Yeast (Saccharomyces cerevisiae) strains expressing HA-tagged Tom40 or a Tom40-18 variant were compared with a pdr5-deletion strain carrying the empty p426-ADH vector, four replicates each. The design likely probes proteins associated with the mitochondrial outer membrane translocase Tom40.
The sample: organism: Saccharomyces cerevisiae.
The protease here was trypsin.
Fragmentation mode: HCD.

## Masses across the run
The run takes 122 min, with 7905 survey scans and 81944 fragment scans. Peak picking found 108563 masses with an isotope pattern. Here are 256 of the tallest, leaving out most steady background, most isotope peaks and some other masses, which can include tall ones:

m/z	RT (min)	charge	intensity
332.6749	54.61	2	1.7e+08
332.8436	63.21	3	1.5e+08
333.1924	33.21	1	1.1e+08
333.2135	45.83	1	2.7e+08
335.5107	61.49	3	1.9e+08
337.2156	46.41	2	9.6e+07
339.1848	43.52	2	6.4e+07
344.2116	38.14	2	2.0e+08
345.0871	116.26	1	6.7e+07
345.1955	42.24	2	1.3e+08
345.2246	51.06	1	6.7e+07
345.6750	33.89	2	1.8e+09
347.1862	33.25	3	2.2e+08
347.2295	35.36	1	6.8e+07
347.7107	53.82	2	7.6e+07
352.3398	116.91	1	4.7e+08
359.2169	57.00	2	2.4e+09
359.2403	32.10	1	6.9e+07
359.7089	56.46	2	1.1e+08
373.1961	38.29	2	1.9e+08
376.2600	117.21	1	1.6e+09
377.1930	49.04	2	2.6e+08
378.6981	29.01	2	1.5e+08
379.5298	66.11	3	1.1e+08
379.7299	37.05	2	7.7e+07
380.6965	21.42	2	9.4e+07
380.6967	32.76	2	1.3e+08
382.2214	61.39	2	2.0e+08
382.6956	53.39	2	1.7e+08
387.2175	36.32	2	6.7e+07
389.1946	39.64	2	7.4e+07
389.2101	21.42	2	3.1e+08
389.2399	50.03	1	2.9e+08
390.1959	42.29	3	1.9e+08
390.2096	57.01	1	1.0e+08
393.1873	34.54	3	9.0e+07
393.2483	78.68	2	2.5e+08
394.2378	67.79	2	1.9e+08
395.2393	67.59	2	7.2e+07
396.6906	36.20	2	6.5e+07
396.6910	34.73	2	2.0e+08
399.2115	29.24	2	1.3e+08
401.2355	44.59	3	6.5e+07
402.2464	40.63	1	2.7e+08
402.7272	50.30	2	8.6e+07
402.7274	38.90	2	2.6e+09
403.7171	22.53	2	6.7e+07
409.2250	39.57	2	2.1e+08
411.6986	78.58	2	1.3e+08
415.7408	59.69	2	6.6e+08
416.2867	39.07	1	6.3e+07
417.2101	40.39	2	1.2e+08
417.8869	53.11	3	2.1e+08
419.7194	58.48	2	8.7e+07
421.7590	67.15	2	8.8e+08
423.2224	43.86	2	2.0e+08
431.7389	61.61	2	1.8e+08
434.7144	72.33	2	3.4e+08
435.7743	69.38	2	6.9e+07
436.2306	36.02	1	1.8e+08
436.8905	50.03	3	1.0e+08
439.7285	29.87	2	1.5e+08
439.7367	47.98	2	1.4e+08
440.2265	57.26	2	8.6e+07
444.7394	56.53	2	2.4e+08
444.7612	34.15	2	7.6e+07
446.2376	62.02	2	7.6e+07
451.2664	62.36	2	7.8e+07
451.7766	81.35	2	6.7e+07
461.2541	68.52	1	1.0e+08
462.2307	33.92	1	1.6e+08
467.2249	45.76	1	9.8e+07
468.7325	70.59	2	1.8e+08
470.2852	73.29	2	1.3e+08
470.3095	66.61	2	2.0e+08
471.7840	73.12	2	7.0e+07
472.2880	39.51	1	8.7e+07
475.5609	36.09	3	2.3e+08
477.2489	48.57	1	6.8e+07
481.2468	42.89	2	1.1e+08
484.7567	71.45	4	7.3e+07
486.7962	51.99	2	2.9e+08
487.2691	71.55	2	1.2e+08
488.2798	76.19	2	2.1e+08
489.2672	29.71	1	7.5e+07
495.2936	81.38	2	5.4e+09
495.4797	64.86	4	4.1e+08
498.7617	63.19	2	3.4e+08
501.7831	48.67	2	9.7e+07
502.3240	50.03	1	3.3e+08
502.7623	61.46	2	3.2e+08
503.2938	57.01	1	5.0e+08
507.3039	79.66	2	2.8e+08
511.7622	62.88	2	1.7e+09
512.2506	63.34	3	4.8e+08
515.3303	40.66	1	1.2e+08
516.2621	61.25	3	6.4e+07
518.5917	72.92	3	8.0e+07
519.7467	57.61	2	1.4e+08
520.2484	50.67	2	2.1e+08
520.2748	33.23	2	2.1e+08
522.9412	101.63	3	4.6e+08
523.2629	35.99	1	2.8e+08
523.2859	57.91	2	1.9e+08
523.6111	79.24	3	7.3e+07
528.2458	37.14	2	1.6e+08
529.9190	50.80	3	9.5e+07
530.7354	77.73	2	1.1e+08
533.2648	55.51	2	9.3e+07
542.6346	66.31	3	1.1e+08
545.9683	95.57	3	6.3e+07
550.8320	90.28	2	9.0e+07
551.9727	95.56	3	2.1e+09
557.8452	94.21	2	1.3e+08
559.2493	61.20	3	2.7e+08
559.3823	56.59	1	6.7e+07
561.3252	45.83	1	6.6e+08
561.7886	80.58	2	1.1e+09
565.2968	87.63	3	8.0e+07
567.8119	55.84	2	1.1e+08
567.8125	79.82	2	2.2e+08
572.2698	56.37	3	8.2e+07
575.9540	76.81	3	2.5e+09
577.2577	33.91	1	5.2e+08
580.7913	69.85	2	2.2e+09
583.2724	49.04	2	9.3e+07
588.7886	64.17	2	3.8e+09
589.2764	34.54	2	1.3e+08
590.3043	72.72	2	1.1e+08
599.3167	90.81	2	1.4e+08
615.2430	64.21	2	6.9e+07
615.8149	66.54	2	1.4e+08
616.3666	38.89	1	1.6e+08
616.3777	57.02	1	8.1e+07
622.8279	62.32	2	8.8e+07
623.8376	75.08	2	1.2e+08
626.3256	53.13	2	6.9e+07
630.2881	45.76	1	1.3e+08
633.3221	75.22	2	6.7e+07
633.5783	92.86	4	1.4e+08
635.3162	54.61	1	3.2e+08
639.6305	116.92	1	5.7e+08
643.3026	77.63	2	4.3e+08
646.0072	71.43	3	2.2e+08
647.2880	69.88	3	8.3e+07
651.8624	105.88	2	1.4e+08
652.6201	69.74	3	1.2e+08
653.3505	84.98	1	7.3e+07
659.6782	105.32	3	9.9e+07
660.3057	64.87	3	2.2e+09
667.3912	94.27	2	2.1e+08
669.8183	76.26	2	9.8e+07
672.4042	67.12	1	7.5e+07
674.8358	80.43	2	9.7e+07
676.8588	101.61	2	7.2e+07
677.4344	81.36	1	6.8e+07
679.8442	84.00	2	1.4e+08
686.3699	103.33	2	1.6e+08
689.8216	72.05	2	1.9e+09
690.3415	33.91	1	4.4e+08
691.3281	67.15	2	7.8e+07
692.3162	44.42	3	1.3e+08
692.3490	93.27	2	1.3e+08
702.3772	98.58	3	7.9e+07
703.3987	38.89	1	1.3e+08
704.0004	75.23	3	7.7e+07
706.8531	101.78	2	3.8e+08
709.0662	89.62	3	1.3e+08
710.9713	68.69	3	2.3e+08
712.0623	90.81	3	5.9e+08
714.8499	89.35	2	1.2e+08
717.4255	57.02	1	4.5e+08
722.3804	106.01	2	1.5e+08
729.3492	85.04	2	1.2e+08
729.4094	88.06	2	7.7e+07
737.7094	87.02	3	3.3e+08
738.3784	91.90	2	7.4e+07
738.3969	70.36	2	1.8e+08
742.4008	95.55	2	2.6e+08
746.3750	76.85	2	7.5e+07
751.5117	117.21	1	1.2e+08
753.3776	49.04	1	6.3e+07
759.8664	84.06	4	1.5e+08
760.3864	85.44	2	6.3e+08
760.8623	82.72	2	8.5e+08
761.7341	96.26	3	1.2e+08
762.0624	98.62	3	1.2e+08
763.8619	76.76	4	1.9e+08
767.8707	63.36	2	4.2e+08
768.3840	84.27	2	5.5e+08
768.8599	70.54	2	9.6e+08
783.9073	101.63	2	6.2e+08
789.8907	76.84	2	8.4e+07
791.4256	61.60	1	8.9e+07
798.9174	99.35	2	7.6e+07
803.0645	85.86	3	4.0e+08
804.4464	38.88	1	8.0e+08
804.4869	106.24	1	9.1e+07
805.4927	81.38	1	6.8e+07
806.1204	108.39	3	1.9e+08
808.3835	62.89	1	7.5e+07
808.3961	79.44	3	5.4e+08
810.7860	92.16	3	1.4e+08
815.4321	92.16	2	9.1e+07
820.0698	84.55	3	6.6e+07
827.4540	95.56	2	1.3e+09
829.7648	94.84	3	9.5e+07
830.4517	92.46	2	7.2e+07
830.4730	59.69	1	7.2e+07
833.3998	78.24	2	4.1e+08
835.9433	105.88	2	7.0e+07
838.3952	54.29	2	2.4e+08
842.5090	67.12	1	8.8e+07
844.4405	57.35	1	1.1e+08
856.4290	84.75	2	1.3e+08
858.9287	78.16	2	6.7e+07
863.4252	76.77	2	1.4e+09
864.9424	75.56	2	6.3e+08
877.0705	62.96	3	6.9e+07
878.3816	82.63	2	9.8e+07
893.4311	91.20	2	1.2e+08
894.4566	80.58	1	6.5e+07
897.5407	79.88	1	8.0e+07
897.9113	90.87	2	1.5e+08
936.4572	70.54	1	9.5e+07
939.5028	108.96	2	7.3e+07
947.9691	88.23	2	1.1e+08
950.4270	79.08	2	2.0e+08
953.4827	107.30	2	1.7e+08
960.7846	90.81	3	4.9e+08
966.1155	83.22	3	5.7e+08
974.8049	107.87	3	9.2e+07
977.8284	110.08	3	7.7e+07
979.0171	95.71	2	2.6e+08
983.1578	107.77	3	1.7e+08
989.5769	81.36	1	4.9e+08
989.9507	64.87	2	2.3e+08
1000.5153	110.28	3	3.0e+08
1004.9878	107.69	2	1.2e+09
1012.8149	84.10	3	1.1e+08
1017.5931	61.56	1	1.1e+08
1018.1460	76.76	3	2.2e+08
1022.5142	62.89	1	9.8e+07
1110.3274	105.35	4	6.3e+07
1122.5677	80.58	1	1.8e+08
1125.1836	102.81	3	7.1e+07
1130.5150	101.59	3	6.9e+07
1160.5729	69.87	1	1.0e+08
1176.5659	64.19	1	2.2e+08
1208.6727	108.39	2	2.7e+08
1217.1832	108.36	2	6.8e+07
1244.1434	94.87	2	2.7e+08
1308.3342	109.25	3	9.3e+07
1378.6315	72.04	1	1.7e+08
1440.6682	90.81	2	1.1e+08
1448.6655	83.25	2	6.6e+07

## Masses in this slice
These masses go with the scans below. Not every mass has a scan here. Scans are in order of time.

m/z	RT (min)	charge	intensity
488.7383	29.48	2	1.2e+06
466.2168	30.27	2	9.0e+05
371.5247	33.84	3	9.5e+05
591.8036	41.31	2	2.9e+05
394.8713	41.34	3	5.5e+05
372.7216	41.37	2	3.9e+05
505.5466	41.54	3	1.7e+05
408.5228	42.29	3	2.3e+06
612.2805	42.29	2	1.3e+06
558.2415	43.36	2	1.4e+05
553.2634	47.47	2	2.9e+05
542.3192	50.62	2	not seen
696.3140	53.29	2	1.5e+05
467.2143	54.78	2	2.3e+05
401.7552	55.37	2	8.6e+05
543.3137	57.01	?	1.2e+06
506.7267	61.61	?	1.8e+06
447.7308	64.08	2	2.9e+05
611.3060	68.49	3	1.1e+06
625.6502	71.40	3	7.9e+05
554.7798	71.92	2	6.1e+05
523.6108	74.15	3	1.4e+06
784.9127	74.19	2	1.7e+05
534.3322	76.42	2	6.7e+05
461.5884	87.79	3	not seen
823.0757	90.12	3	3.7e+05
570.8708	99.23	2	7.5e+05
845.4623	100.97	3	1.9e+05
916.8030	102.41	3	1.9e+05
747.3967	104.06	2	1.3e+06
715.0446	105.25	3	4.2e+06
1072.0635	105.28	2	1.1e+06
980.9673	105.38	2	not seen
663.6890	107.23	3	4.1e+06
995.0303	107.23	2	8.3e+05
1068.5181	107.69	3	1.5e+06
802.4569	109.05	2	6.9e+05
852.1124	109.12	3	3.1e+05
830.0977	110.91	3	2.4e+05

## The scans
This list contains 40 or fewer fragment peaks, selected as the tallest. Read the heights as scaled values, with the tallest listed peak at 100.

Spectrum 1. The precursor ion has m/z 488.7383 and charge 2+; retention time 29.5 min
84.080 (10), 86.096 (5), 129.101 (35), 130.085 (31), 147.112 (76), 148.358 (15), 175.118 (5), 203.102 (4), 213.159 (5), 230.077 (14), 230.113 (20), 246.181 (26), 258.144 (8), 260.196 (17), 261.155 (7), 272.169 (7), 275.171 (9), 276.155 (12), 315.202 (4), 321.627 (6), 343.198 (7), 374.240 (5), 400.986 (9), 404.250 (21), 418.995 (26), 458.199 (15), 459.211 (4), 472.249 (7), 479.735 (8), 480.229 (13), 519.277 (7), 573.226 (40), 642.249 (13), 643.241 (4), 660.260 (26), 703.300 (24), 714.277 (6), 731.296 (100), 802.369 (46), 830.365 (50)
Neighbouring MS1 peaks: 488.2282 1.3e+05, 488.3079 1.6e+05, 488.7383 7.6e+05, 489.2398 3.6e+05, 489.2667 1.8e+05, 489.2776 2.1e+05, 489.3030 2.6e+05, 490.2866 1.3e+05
Annotation: {"84.08": "K-NH3 immonium", "129.10": "y1-H2O", "130.09": "y1-NH3", "147.11": "y1", "246.18": "y2", "258.14": "internal SAV", "321.63": "b6-H2O 2+", "404.25": "y4", "458.20": "b4", "479.74": "prec-H2O 2+", "480.23": "prec-NH3 2+", "519.28": "y5", "573.23": "b5", "642.25": "b6-H2O", "660.26": "b6", "703.30": "a7", "731.30": "b7", "802.37": "a8", "830.37": "b8"}
Candidate: RGEDDSAVK, almost certain

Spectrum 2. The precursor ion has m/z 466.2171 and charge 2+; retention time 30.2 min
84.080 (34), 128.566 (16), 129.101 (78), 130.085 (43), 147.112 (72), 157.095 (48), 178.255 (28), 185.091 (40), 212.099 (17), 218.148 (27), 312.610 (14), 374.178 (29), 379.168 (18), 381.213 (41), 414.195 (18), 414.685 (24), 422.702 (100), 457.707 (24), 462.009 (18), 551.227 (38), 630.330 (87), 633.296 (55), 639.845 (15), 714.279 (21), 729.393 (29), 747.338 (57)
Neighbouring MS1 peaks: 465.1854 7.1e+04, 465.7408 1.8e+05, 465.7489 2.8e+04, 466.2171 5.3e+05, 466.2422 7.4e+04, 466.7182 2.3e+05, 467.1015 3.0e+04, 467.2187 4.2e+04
Annotation: {"84.08": "K-NH3 immonium", "129.10": "y1-H2O", "130.09": "y1-NH3", "147.11": "y1", "157.10": "a2", "185.09": "b2", "218.15": "y2", "374.18": "y6 2+", "381.21": "y3", "422.70": "y7 2+", "457.71": "prec-NH3 2+", "551.23": "b5", "633.30": "y5", "714.28": "b6", "747.34": "y6"}
Candidate: SPNHDYAK, almost certain

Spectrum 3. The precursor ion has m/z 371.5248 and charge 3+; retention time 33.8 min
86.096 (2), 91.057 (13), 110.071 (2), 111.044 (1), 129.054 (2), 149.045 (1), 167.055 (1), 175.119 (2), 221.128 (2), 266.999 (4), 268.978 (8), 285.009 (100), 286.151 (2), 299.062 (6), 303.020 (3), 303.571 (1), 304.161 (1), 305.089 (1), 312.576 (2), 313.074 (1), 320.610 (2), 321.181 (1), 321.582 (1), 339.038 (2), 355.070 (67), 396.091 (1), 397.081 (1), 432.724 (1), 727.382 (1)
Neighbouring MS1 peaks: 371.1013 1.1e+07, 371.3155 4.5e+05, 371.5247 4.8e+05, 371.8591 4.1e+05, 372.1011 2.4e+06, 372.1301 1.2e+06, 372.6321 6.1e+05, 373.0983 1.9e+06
Annotation: {"110.07": "H immonium", "175.12": "y1", "221.13": "a2", "432.72": "y7 2+", "727.38": "y6"}
Candidate: TFHQVHSTR, highly likely

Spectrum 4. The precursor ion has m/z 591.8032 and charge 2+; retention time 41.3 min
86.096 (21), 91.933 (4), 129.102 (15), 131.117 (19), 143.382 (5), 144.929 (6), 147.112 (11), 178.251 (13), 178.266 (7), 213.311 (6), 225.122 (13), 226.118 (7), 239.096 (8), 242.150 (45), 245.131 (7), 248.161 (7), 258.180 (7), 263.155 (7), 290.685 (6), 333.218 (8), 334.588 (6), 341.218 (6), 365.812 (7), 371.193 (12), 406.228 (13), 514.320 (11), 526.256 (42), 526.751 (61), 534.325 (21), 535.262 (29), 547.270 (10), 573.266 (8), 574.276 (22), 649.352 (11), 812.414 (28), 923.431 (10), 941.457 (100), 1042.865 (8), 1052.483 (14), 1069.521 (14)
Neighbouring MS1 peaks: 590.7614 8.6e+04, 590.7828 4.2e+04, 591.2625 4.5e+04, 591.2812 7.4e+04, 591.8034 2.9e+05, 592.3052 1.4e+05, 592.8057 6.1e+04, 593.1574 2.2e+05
Annotation: {"86.10": "L/I immonium", "129.10": "y1-H2O", "147.11": "y1", "225.12": "b2-NH3", "242.15": "b2", "248.16": "y2", "371.19": "b3", "406.23": "y4", "526.26": "y9-H2O 2+", "526.75": "y9-NH3 2+", "534.33": "y5", "535.26": "y9 2+", "649.35": "y6", "812.41": "y7", "941.46": "y8", "1052.48": "y9-NH3", "1069.52": "y9"}
Candidate: IQEYDKASTK, almost certain

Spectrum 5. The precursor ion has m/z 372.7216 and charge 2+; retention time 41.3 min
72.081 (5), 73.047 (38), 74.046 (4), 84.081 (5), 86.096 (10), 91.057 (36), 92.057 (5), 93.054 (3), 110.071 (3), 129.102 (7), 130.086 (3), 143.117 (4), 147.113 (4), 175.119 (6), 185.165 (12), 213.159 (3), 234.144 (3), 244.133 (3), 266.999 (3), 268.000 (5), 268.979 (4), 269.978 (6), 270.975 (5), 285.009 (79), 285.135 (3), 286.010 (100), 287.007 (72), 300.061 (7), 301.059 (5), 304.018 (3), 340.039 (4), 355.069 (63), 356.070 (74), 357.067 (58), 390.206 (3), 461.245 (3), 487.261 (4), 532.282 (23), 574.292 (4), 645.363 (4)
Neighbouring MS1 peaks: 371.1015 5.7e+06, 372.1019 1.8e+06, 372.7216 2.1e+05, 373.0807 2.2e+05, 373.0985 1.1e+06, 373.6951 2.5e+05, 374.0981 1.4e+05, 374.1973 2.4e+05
Annotation: {"72.08": "V immonium", "86.10": "L/I immonium", "175.12": "y1", "185.17": "a2", "213.16": "b2", "390.21": "y3", "461.25": "y4", "532.28": "y5", "645.36": "y6"}
Candidate: VIAATNR, more likely than not; else VLAATNR, less likely

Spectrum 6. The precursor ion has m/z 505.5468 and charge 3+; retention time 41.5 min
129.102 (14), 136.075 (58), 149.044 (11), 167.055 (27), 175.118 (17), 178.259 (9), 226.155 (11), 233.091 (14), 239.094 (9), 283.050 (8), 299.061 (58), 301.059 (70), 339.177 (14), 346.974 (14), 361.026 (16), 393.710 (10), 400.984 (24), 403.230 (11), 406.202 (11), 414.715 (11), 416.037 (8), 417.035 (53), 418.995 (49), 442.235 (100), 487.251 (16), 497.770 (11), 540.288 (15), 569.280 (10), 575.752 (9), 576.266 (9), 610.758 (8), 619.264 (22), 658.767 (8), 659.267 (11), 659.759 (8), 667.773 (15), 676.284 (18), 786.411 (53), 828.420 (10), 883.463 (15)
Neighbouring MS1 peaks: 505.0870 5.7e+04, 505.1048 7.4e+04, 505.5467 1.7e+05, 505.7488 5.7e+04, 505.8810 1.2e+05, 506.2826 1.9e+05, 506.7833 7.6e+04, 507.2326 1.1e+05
Annotation: {"136.08": "Y immonium", "175.12": "y1", "339.18": "y5 2+", "403.23": "y3", "540.29": "y4", "575.75": "y9 2+", "610.76": "y10-NH3 2+", "619.26": "y10 2+", "667.77": "y11-NH3 2+", "676.28": "y11 2+"}
Candidate: YNSNDEDHHLDR, almost certain

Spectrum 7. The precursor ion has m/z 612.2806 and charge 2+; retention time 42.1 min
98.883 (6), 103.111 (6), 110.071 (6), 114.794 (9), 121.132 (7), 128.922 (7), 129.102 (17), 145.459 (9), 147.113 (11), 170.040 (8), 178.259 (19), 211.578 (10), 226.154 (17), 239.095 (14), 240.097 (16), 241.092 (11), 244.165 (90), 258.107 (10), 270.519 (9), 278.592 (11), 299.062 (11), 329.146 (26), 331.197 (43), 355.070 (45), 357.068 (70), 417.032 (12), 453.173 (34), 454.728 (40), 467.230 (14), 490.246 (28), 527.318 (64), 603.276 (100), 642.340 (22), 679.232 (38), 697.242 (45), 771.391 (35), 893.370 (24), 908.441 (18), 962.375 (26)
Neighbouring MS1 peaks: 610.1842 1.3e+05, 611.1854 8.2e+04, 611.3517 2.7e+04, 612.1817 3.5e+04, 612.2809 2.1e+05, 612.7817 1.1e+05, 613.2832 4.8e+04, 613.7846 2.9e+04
Annotation: {"110.07": "H immonium", "129.10": "y1-H2O", "147.11": "y1", "226.15": "y2-H2O", "244.17": "y2", "331.20": "y3", "453.17": "b4", "454.73": "y8 2+", "490.25": "y9 2+", "527.32": "y5", "603.28": "prec-H2O 2+", "642.34": "y6", "679.23": "b6-H2O", "697.24": "b6", "771.39": "y7", "893.37": "b8", "908.44": "y8"}
Candidate: EDAHEDPVSPK, almost certain

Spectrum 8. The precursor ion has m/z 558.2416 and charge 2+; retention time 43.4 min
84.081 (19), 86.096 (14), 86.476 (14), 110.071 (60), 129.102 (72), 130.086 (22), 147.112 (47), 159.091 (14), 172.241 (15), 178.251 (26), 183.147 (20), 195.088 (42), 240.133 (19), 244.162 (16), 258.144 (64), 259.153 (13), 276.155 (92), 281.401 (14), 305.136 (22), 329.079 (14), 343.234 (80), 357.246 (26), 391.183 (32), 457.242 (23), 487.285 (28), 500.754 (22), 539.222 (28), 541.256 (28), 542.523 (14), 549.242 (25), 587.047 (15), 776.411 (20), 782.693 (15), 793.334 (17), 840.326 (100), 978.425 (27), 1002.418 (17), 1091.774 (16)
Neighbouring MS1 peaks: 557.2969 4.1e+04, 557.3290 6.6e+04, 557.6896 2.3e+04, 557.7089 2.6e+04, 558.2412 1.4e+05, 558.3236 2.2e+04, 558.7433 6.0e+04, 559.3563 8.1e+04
Annotation: {"84.08": "K-NH3 immonium", "110.07": "H immonium", "129.10": "y1-H2O", "130.09": "y1-NH3", "147.11": "y1", "159.09": "W immonium", "195.09": "b2", "258.14": "y2-H2O", "276.16": "y2", "305.14": "b3-H2O", "391.18": "y3", "539.22": "b5", "549.24": "prec-H2O 2+", "793.33": "y6", "840.33": "b7", "978.43": "y8"}
Candidate: HGQSEWN(deam)EK, almost certain

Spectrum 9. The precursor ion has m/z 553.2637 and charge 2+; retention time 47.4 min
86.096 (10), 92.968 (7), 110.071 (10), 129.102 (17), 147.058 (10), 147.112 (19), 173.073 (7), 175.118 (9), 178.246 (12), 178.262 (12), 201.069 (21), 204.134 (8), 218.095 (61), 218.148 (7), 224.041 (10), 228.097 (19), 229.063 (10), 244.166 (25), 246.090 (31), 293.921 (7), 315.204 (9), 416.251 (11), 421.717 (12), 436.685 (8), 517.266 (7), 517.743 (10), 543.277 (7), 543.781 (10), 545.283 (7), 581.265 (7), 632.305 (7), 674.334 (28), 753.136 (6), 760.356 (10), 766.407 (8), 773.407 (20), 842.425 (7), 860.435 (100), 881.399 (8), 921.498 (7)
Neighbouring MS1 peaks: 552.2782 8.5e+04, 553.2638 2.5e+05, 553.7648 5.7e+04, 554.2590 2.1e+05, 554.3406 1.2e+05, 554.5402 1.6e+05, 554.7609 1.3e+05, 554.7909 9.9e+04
Annotation: {"129.10": "y1-H2O", "147.11": "y1", "218.10": "a2", "244.17": "y2", "246.09": "b2", "315.20": "y3", "416.25": "y4", "421.72": "y8-H2O 2+", "517.74": "y9 2+", "674.33": "y6", "773.41": "y7", "842.43": "y8-H2O", "860.44": "y8"}
Candidate: AC[+71.0371]SVEETAPK, highly likely

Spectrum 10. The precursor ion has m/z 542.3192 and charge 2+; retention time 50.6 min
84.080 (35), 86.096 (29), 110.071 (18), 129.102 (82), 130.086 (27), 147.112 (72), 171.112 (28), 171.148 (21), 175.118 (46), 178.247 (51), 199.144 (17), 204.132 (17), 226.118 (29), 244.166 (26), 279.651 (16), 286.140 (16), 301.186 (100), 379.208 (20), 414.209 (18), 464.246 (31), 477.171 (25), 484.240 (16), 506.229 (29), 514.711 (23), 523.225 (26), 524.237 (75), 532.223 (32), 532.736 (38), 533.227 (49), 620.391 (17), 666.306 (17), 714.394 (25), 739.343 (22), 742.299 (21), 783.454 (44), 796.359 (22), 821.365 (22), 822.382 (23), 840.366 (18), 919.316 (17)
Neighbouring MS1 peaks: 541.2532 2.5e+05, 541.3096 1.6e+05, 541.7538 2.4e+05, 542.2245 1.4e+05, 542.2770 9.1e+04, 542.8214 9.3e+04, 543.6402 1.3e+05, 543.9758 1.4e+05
Annotation: {"84.08": "K-NH3 immonium", "86.10": "L/I immonium", "110.07": "H immonium", "129.10": "y1-H2O", "130.09": "y1-NH3", "147.11": "y1", "204.13": "y2", "301.19": "y3", "379.21": "internal LQH", "414.21": "internal HLY", "464.25": "y4", "620.39": "b5", "714.39": "y6", "783.45": "b6"}
Candidate: KLQHLYPGK, almost certain

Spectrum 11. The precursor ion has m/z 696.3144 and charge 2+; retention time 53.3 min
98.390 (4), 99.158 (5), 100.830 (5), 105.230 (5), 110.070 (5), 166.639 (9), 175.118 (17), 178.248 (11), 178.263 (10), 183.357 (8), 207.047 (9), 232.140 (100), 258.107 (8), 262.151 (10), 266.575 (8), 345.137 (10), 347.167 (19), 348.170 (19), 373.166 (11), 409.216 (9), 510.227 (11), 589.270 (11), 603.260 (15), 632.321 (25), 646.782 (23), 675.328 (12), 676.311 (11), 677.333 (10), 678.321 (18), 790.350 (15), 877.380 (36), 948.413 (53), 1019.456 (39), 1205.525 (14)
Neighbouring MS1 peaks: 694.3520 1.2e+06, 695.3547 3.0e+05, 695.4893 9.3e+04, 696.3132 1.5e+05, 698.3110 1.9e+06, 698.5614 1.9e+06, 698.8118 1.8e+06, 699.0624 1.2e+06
Annotation: {"110.07": "H immonium", "175.12": "y1", "258.11": "internal GEA", "262.15": "y2", "373.17": "b4", "409.22": "y3", "510.23": "y9 2+", "603.26": "y11 2+", "646.78": "y12 2+", "675.33": "y5", "790.35": "y6", "877.38": "y7", "948.41": "y8", "1019.46": "y9", "1205.53": "y11"}
Candidate: VSGEAASDEHFSR, almost certain

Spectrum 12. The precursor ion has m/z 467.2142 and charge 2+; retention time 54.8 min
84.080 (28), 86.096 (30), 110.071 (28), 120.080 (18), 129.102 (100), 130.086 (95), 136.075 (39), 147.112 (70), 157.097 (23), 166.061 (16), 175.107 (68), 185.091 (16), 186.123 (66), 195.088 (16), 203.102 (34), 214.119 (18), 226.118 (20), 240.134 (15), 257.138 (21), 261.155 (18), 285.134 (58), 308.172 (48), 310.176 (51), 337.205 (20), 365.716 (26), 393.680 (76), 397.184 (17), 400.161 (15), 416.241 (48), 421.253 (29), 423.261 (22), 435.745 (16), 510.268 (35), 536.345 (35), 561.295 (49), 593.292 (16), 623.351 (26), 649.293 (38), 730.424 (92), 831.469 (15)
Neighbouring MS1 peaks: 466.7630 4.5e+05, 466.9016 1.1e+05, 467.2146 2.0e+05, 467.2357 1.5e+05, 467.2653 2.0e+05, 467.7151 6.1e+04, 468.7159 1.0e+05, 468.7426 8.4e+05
Annotation: {"84.08": "K-NH3 immonium", "110.07": "H immonium", "120.08": "F immonium", "129.10": "y1-H2O", "130.09": "y1-NH3", "147.11": "y1", "257.14": "a2", "261.16": "y2", "285.13": "b2", "393.68": "y6 2+", "400.16": "b3", "649.29": "y5"}
Candidate: FHDSWNK, almost certain

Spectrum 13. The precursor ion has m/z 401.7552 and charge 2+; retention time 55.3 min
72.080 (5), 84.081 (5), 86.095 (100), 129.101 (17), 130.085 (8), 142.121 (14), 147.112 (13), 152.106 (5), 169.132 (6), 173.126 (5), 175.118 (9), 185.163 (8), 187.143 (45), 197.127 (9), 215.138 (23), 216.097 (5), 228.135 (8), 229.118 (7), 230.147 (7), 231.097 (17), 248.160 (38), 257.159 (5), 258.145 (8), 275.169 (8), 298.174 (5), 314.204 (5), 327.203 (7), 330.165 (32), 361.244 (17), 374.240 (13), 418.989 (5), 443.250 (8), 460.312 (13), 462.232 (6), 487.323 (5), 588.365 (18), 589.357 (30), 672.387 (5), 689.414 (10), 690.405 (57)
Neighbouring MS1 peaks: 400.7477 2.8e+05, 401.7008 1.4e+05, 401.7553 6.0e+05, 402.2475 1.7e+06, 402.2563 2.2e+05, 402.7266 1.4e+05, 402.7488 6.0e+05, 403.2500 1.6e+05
Annotation: {"72.08": "V immonium", "84.08": "K-NH3 immonium", "86.10": "L/I immonium", "129.10": "y1-H2O", "130.09": "y1-NH3", "147.11": "y1", "187.14": "a2", "197.13": "b2-H2O", "215.14": "b2", "257.16": "y2-H2O", "258.15": "y2-NH3", "275.17": "y2", "298.17": "b3-H2O", "314.20": "internal TIV", "374.24": "y3", "487.32": "y4", "588.37": "y5", "672.39": "y6-NH3", "689.41": "y6"}
Candidate: LTTIVQK, almost certain

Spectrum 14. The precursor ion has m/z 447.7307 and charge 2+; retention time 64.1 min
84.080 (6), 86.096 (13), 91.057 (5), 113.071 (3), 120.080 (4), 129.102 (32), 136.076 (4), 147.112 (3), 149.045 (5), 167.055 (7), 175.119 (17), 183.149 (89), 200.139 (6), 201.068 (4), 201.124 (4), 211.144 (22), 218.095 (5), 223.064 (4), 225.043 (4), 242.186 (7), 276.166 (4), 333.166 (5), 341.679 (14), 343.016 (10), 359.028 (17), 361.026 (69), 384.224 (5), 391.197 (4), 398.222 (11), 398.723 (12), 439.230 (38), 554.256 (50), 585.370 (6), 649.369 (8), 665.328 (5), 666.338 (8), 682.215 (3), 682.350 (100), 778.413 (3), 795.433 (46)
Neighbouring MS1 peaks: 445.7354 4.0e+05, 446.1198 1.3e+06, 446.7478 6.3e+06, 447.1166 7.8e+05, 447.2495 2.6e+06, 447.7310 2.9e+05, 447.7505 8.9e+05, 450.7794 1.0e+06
Annotation: {"86.10": "L/I immonium", "175.12": "y1", "218.10": "a2", "585.37": "y5-CH4SO", "649.37": "y5"}
Candidate: AC[+71.0371]TIM[+15.9949]LR, highly likely

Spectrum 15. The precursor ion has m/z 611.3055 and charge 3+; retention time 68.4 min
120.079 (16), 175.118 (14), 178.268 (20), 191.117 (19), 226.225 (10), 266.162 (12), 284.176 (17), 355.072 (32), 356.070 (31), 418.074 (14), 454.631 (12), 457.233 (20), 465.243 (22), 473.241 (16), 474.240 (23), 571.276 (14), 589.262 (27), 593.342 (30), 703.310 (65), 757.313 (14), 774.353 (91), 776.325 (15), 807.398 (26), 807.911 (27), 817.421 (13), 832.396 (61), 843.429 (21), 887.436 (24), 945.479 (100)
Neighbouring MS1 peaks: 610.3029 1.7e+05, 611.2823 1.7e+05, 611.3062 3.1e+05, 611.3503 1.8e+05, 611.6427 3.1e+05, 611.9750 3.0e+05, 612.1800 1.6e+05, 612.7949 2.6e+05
Annotation: {"120.08": "F immonium", "175.12": "y1", "191.12": "a2", "473.24": "b8 2+", "474.24": "y4", "589.26": "y5", "703.31": "y6", "757.31": "y7-NH3", "774.35": "y7", "807.40": "y14 2+", "832.40": "b7", "887.44": "y8", "945.48": "b8"}
Candidate: FANDRVEIIANDQGNR, almost certain

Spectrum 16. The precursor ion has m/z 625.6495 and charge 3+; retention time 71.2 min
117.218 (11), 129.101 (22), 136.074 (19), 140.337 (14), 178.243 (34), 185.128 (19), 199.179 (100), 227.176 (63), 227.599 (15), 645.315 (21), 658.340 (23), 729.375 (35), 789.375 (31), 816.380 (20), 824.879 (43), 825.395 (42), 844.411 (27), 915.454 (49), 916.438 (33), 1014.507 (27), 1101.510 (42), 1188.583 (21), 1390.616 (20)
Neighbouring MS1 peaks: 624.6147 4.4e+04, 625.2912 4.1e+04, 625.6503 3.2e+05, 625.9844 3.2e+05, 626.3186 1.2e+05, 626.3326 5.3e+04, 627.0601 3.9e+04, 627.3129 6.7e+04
Annotation: {"185.13": "internal LA", "199.18": "a2", "227.18": "b2", "645.32": "y13 2+", "658.34": "y6", "729.38": "y7", "789.38": "y16 2+", "816.38": "y17-NH3 2+", "824.88": "y17 2+", "844.41": "y8", "915.45": "y9", "1014.51": "y10", "1188.58": "y12"}
Candidate: LLASSNTSSVADAGHAFAR, almost certain

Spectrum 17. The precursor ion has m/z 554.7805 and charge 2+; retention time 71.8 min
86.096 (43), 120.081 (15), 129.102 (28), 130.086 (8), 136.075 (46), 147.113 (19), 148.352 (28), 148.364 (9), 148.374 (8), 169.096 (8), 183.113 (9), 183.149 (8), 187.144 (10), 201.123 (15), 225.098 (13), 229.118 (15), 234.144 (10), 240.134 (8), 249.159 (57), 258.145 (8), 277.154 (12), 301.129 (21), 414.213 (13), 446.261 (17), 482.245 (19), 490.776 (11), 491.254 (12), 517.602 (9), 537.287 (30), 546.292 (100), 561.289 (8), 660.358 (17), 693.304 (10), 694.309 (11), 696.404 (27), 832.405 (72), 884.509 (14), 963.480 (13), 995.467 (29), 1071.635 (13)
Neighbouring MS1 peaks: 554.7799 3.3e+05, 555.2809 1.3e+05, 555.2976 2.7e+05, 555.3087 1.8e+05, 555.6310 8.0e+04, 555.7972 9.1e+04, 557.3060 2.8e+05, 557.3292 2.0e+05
Annotation: {"86.10": "L/I immonium", "129.10": "y1-H2O", "130.09": "y1-NH3", "136.08": "Y immonium", "147.11": "y1", "249.16": "a2", "258.15": "y2-H2O", "277.15": "b2", "446.26": "y4", "561.29": "y5", "660.36": "y6", "832.41": "y8", "995.47": "y9"}
Candidate: LYGDVN(deam)GLEK, almost certain

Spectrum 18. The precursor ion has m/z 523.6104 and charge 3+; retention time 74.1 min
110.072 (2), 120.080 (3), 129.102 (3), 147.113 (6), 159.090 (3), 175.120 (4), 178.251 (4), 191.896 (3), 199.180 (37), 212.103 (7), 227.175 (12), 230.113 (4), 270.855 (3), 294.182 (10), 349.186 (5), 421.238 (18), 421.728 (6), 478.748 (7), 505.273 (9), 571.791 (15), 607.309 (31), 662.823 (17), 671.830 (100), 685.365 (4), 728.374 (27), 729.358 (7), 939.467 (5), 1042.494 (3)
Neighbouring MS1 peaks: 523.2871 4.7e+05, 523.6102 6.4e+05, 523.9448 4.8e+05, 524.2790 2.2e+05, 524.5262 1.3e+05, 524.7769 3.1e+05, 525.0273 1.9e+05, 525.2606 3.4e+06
Annotation: {"159.09": "W immonium", "175.12": "y1", "199.18": "a2", "212.10": "internal PN", "227.18": "b2", "421.24": "y7 2+", "478.75": "y8 2+", "571.79": "y9 2+", "607.31": "y10 2+", "662.82": "y11-H2O 2+", "671.83": "y11 2+", "685.37": "y6", "939.47": "y8-NH3"}
Candidate: IIEAWDRPNEGIR, almost certain

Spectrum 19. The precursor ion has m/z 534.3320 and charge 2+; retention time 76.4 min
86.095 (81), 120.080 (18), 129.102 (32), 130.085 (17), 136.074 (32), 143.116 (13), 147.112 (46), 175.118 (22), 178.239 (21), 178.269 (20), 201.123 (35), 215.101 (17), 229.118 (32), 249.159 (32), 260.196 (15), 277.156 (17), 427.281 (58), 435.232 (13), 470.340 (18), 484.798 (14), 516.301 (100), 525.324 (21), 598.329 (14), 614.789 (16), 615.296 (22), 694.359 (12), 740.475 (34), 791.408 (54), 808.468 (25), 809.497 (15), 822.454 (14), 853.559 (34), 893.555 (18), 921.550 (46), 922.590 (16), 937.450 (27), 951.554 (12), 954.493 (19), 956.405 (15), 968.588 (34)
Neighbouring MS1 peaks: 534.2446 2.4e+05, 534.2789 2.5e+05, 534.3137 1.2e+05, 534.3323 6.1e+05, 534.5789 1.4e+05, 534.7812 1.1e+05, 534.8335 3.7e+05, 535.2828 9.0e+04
Annotation: {"86.10": "L/I immonium", "129.10": "y1-H2O", "130.09": "y1-NH3", "147.11": "y1", "201.12": "internal DL-CO", "215.10": "b2", "229.12": "internal DL", "260.20": "y2", "427.28": "y7 2+", "484.80": "y8 2+", "525.32": "prec-H2O 2+", "598.33": "b5", "740.48": "y6", "808.47": "b7", "853.56": "y7", "893.56": "a8", "921.55": "b8", "951.55": "y8-NH3", "968.59": "y8"}
Candidate: VDLNRPLLK, almost certain

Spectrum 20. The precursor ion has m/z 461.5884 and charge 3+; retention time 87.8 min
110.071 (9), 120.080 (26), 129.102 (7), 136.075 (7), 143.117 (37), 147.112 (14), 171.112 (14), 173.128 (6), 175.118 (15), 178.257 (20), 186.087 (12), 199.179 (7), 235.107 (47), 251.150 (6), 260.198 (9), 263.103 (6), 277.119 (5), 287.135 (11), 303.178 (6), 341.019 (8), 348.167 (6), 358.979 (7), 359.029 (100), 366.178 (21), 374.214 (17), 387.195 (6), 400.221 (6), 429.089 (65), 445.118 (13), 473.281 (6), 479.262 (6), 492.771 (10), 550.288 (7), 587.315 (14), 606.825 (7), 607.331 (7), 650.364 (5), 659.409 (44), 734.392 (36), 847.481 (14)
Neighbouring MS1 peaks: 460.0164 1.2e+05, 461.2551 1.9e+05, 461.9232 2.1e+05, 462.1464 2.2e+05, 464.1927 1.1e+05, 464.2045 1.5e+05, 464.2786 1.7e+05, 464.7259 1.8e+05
Annotation: {"110.07": "H immonium", "120.08": "F immonium", "143.12": "a2", "171.11": "b2", "175.12": "y1", "303.18": "y2", "366.18": "internal LDH", "374.21": "y3", "473.28": "y4", "479.26": "internal LDHI", "492.77": "y8 2+", "550.29": "y9 2+", "587.32": "y5", "606.83": "y10 2+", "607.33": "y10 2+ 13C", "734.39": "y6", "847.48": "y7"}
Candidate: AVLDHIFNVAQR, almost certain

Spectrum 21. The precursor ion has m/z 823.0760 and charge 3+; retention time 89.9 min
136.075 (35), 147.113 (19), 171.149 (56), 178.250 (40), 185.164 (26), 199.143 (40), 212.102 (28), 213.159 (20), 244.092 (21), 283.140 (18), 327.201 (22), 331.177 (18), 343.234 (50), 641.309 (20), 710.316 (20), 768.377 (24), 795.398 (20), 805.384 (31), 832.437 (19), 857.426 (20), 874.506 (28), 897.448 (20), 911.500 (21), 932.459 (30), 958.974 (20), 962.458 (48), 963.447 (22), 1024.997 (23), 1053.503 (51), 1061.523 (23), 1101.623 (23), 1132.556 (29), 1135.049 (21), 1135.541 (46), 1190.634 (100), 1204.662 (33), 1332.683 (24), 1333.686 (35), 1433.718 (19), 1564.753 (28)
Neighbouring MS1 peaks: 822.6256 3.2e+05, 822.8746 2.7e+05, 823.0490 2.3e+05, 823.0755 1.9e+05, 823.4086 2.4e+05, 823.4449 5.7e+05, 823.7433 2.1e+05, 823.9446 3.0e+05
Annotation: {"136.08": "Y immonium", "171.15": "a2", "199.14": "b2", "857.43": "y7-H2O", "932.46": "y17 2+", "958.97": "y18-H2O 2+", "962.46": "y8", "1025.00": "y20 2+", "1053.50": "y21 2+", "1061.52": "y9", "1132.56": "y10", "1135.05": "y22 2+", "1135.54": "b12", "1332.68": "y12", "1333.69": "y12 13C", "1564.75": "y14"}
Candidate: VVYGGGAAEVTMSLAVSEEADKQR, highly likely

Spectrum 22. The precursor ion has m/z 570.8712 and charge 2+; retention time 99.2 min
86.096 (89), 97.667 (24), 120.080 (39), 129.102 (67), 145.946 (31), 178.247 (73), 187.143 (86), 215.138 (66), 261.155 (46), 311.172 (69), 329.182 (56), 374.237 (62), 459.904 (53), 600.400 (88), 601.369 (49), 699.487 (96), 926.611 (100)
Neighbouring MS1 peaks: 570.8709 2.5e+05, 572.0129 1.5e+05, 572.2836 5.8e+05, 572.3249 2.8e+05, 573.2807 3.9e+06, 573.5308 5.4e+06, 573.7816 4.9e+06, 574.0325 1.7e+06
Annotation: {"86.10": "L/I immonium", "129.10": "y1-H2O", "187.14": "a2", "215.14": "b2", "261.16": "y2", "311.17": "b3-H2O", "329.18": "b3", "374.24": "y3", "600.40": "y5", "699.49": "y6", "926.61": "y8"}
Candidate: ITNIVLLLNK, almost certain

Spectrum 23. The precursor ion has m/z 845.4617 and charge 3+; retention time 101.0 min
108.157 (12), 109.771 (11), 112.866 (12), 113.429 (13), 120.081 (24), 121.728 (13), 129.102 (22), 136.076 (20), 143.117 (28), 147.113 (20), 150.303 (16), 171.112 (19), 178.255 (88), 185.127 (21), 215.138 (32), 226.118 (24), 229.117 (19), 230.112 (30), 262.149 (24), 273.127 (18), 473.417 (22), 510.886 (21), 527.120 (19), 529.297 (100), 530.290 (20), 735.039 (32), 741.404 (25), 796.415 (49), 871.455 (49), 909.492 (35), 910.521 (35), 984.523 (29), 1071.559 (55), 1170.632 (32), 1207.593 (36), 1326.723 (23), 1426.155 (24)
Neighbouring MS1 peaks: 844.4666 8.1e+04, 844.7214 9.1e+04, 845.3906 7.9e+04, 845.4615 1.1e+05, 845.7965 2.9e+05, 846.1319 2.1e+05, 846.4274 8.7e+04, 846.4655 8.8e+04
Annotation: {"129.10": "y1-H2O", "147.11": "y1", "226.12": "b2-H2O", "529.30": "y5", "796.42": "b7", "871.46": "y8", "909.49": "b8", "984.52": "y9", "1071.56": "y10", "1170.63": "y11", "1326.72": "y13"}
Candidate: DKLVDPQLIAN(deam)GVVSLDNLPGVEK, highly likely

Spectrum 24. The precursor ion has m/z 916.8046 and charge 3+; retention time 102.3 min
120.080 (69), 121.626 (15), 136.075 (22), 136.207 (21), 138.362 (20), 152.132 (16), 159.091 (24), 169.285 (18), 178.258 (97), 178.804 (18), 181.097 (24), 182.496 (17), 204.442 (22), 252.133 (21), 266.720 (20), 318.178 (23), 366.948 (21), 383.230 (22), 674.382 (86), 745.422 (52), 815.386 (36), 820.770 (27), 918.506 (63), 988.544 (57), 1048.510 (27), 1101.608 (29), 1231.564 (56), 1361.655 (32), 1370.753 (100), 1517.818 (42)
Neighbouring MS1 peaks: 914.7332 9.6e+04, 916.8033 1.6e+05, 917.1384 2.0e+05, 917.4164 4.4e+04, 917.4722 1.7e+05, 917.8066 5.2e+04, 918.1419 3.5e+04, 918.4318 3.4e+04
Annotation: {"120.08": "F immonium", "159.09": "W immonium", "318.18": "b3", "674.38": "y6", "745.42": "y7", "988.54": "y10", "1101.61": "y11", "1231.56": "b12", "1370.75": "y14", "1517.82": "y15"}
Candidate: LGFAGNDSPSWVFPTAIATAAPSNTKK, highly likely

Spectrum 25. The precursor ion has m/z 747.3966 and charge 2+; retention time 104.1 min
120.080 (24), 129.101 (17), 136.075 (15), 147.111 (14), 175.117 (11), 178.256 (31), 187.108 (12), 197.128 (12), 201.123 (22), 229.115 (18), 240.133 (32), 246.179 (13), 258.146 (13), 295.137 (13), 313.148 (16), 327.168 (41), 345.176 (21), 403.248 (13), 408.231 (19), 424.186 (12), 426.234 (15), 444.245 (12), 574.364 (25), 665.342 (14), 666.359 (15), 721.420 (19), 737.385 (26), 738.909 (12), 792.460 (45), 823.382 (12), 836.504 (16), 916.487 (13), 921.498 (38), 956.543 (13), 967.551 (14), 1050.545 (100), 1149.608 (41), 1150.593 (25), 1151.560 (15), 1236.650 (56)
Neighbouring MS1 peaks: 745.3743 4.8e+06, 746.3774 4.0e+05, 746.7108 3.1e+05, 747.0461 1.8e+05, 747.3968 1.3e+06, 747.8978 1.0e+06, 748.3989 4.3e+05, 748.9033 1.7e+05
Annotation: {"120.08": "F immonium", "129.10": "y1-H2O", "147.11": "y1", "187.11": "internal SV", "201.12": "internal SI", "240.13": "b3-H2O", "246.18": "y2", "258.15": "b3", "327.17": "b4-H2O", "345.18": "b4", "426.23": "b5-H2O", "444.25": "b5", "574.36": "y5", "666.36": "y12-H2O 2+", "721.42": "y6", "792.46": "y7", "921.50": "y8", "1050.55": "y9", "1149.61": "y10", "1236.65": "y11"}
Candidate: GSISVEEAFNTLVK, almost certain

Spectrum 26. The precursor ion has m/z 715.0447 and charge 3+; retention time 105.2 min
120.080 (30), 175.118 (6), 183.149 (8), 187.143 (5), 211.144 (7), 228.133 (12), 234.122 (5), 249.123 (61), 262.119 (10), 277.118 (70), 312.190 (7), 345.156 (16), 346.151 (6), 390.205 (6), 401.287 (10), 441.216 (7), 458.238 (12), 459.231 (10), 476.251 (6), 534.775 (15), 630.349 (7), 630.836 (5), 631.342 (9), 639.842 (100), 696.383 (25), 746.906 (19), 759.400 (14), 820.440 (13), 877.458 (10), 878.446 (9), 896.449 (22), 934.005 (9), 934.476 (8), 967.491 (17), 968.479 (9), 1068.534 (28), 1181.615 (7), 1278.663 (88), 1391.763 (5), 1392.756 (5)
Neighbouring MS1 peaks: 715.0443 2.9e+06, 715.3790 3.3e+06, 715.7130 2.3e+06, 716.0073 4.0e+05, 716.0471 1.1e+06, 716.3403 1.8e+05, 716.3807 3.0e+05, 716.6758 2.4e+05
Annotation: {"120.08": "F immonium", "175.12": "y1", "183.15": "internal LP-CO", "211.14": "internal LP", "228.13": "internal LN", "234.12": "internal NF-CO", "249.12": "a2", "262.12": "internal NF", "277.12": "b2", "312.19": "internal TLP", "390.21": "b3", "401.29": "y3", "476.25": "internal LNFT", "534.78": "y9 2+", "630.35": "y5", "630.84": "y11-H2O 2+", "631.34": "y11-NH3 2+", "639.84": "y11 2+", "696.38": "y12 2+", "746.91": "y13 2+", "759.40": "y6", "820.44": "y14 2+", "877.46": "y15 2+", "878.45": "y7-H2O", "896.45": "y7", "934.01": "y16 2+", "967.49": "y8", "1068.53": "y9", "1181.62": "y10", "1278.66": "y11", "1391.76": "y12", "1392.76": "y12 13C"}
Candidate: FELNFTLPITAHENDLIR, almost certain

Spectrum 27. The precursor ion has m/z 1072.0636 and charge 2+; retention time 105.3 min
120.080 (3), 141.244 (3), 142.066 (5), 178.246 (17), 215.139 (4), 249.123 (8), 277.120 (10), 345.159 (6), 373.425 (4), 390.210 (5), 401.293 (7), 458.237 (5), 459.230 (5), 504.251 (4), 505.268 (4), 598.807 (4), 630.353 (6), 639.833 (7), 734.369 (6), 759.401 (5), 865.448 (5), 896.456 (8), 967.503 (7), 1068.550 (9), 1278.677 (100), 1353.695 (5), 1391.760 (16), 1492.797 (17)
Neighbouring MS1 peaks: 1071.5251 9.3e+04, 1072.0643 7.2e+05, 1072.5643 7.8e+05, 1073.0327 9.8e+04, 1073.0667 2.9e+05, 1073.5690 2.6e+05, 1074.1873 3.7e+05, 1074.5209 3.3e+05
Same neutral mass as scan 26, in a different charge state and at about the same time. Recurring here: that scan's y5, y6, y7, y8, y9, y11, y11 2+ and y12.
Annotation: {"120.08": "F immonium", "215.14": "internal TL", "249.12": "a2", "277.12": "b2", "401.29": "y3", "504.25": "b4", "630.35": "y5", "639.83": "y11 2+", "759.40": "y6", "865.45": "b7", "896.46": "y7", "967.50": "y8", "1068.55": "y9", "1278.68": "y11", "1391.76": "y12", "1492.80": "y13"}
Candidate: FELNFTLPITAHENDLIR, almost certain

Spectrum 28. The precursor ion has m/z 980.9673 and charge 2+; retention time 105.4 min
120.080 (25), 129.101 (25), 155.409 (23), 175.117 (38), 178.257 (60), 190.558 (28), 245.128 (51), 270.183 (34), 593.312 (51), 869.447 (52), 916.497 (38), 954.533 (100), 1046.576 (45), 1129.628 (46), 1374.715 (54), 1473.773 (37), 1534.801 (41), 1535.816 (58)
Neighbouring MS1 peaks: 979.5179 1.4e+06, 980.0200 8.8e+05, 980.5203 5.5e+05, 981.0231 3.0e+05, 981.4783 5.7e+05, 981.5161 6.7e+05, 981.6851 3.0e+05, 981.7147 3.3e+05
Annotation: none
Candidate: no reliable match

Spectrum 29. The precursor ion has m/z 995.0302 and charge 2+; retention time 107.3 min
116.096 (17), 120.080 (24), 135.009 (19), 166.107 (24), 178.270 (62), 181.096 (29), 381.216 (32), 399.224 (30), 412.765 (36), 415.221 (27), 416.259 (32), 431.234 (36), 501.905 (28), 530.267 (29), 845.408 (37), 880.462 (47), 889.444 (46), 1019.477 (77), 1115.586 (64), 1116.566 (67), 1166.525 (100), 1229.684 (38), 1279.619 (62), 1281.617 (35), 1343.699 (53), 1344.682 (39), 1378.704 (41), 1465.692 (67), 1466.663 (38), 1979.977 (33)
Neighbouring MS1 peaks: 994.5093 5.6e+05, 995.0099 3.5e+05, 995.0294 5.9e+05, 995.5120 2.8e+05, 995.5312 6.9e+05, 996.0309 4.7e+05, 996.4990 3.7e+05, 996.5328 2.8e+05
Annotation: {"120.08": "F immonium", "399.22": "internal PTLS", "431.23": "y3", "845.41": "y7", "1019.48": "y8", "1166.53": "y9", "1279.62": "y10", "1378.70": "y11", "1465.69": "y12"}
Candidate: VLPTLSVLFC[+71.0371]GEIDHFK, highly likely

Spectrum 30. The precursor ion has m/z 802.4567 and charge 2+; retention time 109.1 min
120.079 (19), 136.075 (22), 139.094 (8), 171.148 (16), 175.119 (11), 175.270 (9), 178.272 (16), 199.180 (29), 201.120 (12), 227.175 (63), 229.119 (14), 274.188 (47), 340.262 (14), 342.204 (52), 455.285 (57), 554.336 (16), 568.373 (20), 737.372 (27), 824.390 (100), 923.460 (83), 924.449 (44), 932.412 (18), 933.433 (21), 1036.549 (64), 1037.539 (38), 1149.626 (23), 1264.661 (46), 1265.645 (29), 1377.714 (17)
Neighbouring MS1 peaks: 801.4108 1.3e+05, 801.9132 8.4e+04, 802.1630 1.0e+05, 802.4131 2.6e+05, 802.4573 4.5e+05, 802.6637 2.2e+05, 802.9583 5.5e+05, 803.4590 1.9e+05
Annotation: {"136.08": "Y immonium", "175.12": "y1", "199.18": "a2", "227.18": "b2", "229.12": "internal ID", "274.19": "y2", "340.26": "b3", "342.20": "internal LID", "455.29": "b4", "568.37": "b5", "737.37": "y6", "824.39": "y7", "923.46": "y8", "1036.55": "y9", "1149.63": "y10", "1264.66": "y11", "1377.71": "y12"}
Candidate: LLIDLLVSNYADVR, almost certain

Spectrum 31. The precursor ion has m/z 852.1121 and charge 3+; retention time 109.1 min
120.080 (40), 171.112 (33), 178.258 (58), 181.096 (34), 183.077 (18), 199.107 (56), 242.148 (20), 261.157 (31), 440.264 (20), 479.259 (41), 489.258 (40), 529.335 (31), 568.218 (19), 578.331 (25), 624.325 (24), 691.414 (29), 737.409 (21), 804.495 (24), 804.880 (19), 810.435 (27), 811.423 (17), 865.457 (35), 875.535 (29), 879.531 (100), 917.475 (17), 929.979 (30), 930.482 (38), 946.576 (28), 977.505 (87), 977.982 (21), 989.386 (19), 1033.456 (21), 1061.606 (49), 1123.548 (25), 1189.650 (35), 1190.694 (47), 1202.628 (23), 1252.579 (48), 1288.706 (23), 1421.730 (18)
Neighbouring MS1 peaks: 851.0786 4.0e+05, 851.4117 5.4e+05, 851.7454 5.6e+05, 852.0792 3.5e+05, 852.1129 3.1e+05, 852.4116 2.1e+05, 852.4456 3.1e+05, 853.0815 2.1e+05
Annotation: {"120.08": "F immonium", "261.16": "y2", "479.26": "y4", "578.33": "y5", "624.33": "b5", "691.41": "y6", "737.41": "b6", "804.50": "y7", "804.88": "b13 2+", "865.46": "b7", "875.54": "y8", "946.58": "y9", "1061.61": "y10", "1123.55": "b9", "1189.65": "y11", "1252.58": "b10"}
Candidate: ELHLMLQEEELQDAALLVFANK, almost certain

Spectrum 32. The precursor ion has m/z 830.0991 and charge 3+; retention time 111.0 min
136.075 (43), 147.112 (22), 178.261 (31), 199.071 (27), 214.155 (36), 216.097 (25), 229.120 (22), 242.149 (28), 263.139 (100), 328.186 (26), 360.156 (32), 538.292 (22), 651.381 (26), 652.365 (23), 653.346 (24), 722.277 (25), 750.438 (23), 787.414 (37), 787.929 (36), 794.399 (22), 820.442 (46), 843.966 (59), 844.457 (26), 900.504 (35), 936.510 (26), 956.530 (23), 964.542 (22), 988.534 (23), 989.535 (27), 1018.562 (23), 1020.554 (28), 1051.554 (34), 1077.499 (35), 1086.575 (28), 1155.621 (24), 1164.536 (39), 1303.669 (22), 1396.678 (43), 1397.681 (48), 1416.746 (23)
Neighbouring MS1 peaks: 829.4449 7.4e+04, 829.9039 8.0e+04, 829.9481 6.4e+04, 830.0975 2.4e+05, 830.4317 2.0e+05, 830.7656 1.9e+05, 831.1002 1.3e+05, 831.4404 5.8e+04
Annotation: {"147.11": "y1", "199.07": "b2-H2O", "787.41": "y13 2+", "843.97": "y14 2+", "900.50": "y15 2+", "964.54": "y16 2+", "1018.56": "y8", "1020.55": "y17-NH3 2+", "1155.62": "y9"}
Candidate: DTTNEQLISALFHQLM(ox)LLQEK, highly likely

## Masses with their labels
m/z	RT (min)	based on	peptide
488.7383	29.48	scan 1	RGEDDSAVK
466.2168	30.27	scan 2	SPNHDYAK
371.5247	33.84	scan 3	TFHQVHSTR
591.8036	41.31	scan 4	IQEYDKASTK
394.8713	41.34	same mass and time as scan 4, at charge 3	IQEYDKASTK
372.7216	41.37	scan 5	VIAATNR (I or L uncertain)
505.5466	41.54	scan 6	YNSNDEDHHLDR
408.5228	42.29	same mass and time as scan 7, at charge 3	EDAHEDPVSPK
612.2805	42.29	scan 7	EDAHEDPVSPK
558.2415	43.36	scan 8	HGQSEWN(deam)EK
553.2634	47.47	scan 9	AC[+71.0371]SVEETAPK
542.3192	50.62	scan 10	KLQHLYPGK
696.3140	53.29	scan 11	VSGEAASDEHFSR
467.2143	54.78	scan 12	FHDSWNK
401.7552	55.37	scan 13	LTTIVQK
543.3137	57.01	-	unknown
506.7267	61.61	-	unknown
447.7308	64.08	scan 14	AC[+71.0371]TIM[+15.9949]LR
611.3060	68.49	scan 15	FANDRVEIIANDQGNR
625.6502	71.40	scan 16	LLASSNTSSVADAGHAFAR
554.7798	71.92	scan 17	LYGDVN(deam)GLEK
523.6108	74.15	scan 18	IIEAWDRPNEGIR
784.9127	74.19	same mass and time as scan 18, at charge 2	IIEAWDRPNEGIR
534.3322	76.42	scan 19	VDLNRPLLK
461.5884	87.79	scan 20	AVLDHIFNVAQR
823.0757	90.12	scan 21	VVYGGGAAEVTMSLAVSEEADKQR
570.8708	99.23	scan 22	ITNIVLLLNK
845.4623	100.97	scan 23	DKLVDPQLIAN(deam)GVVSLDNLPGVEK
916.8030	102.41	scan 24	LGFAGNDSPSWVFPTAIATAAPSNTKK
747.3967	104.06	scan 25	GSISVEEAFNTLVK
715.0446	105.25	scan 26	FELNFTLPITAHENDLIR
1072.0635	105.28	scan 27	FELNFTLPITAHENDLIR
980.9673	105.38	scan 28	unknown
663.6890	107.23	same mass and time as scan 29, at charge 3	VLPTLSVLFC[+71.0371]GEIDHFK
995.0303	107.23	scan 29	VLPTLSVLFC[+71.0371]GEIDHFK
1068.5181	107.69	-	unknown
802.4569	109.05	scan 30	LLIDLLVSNYADVR
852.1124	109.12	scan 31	ELHLMLQEEELQDAALLVFANK
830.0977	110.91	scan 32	DTTNEQLISALFHQLM(ox)LLQEK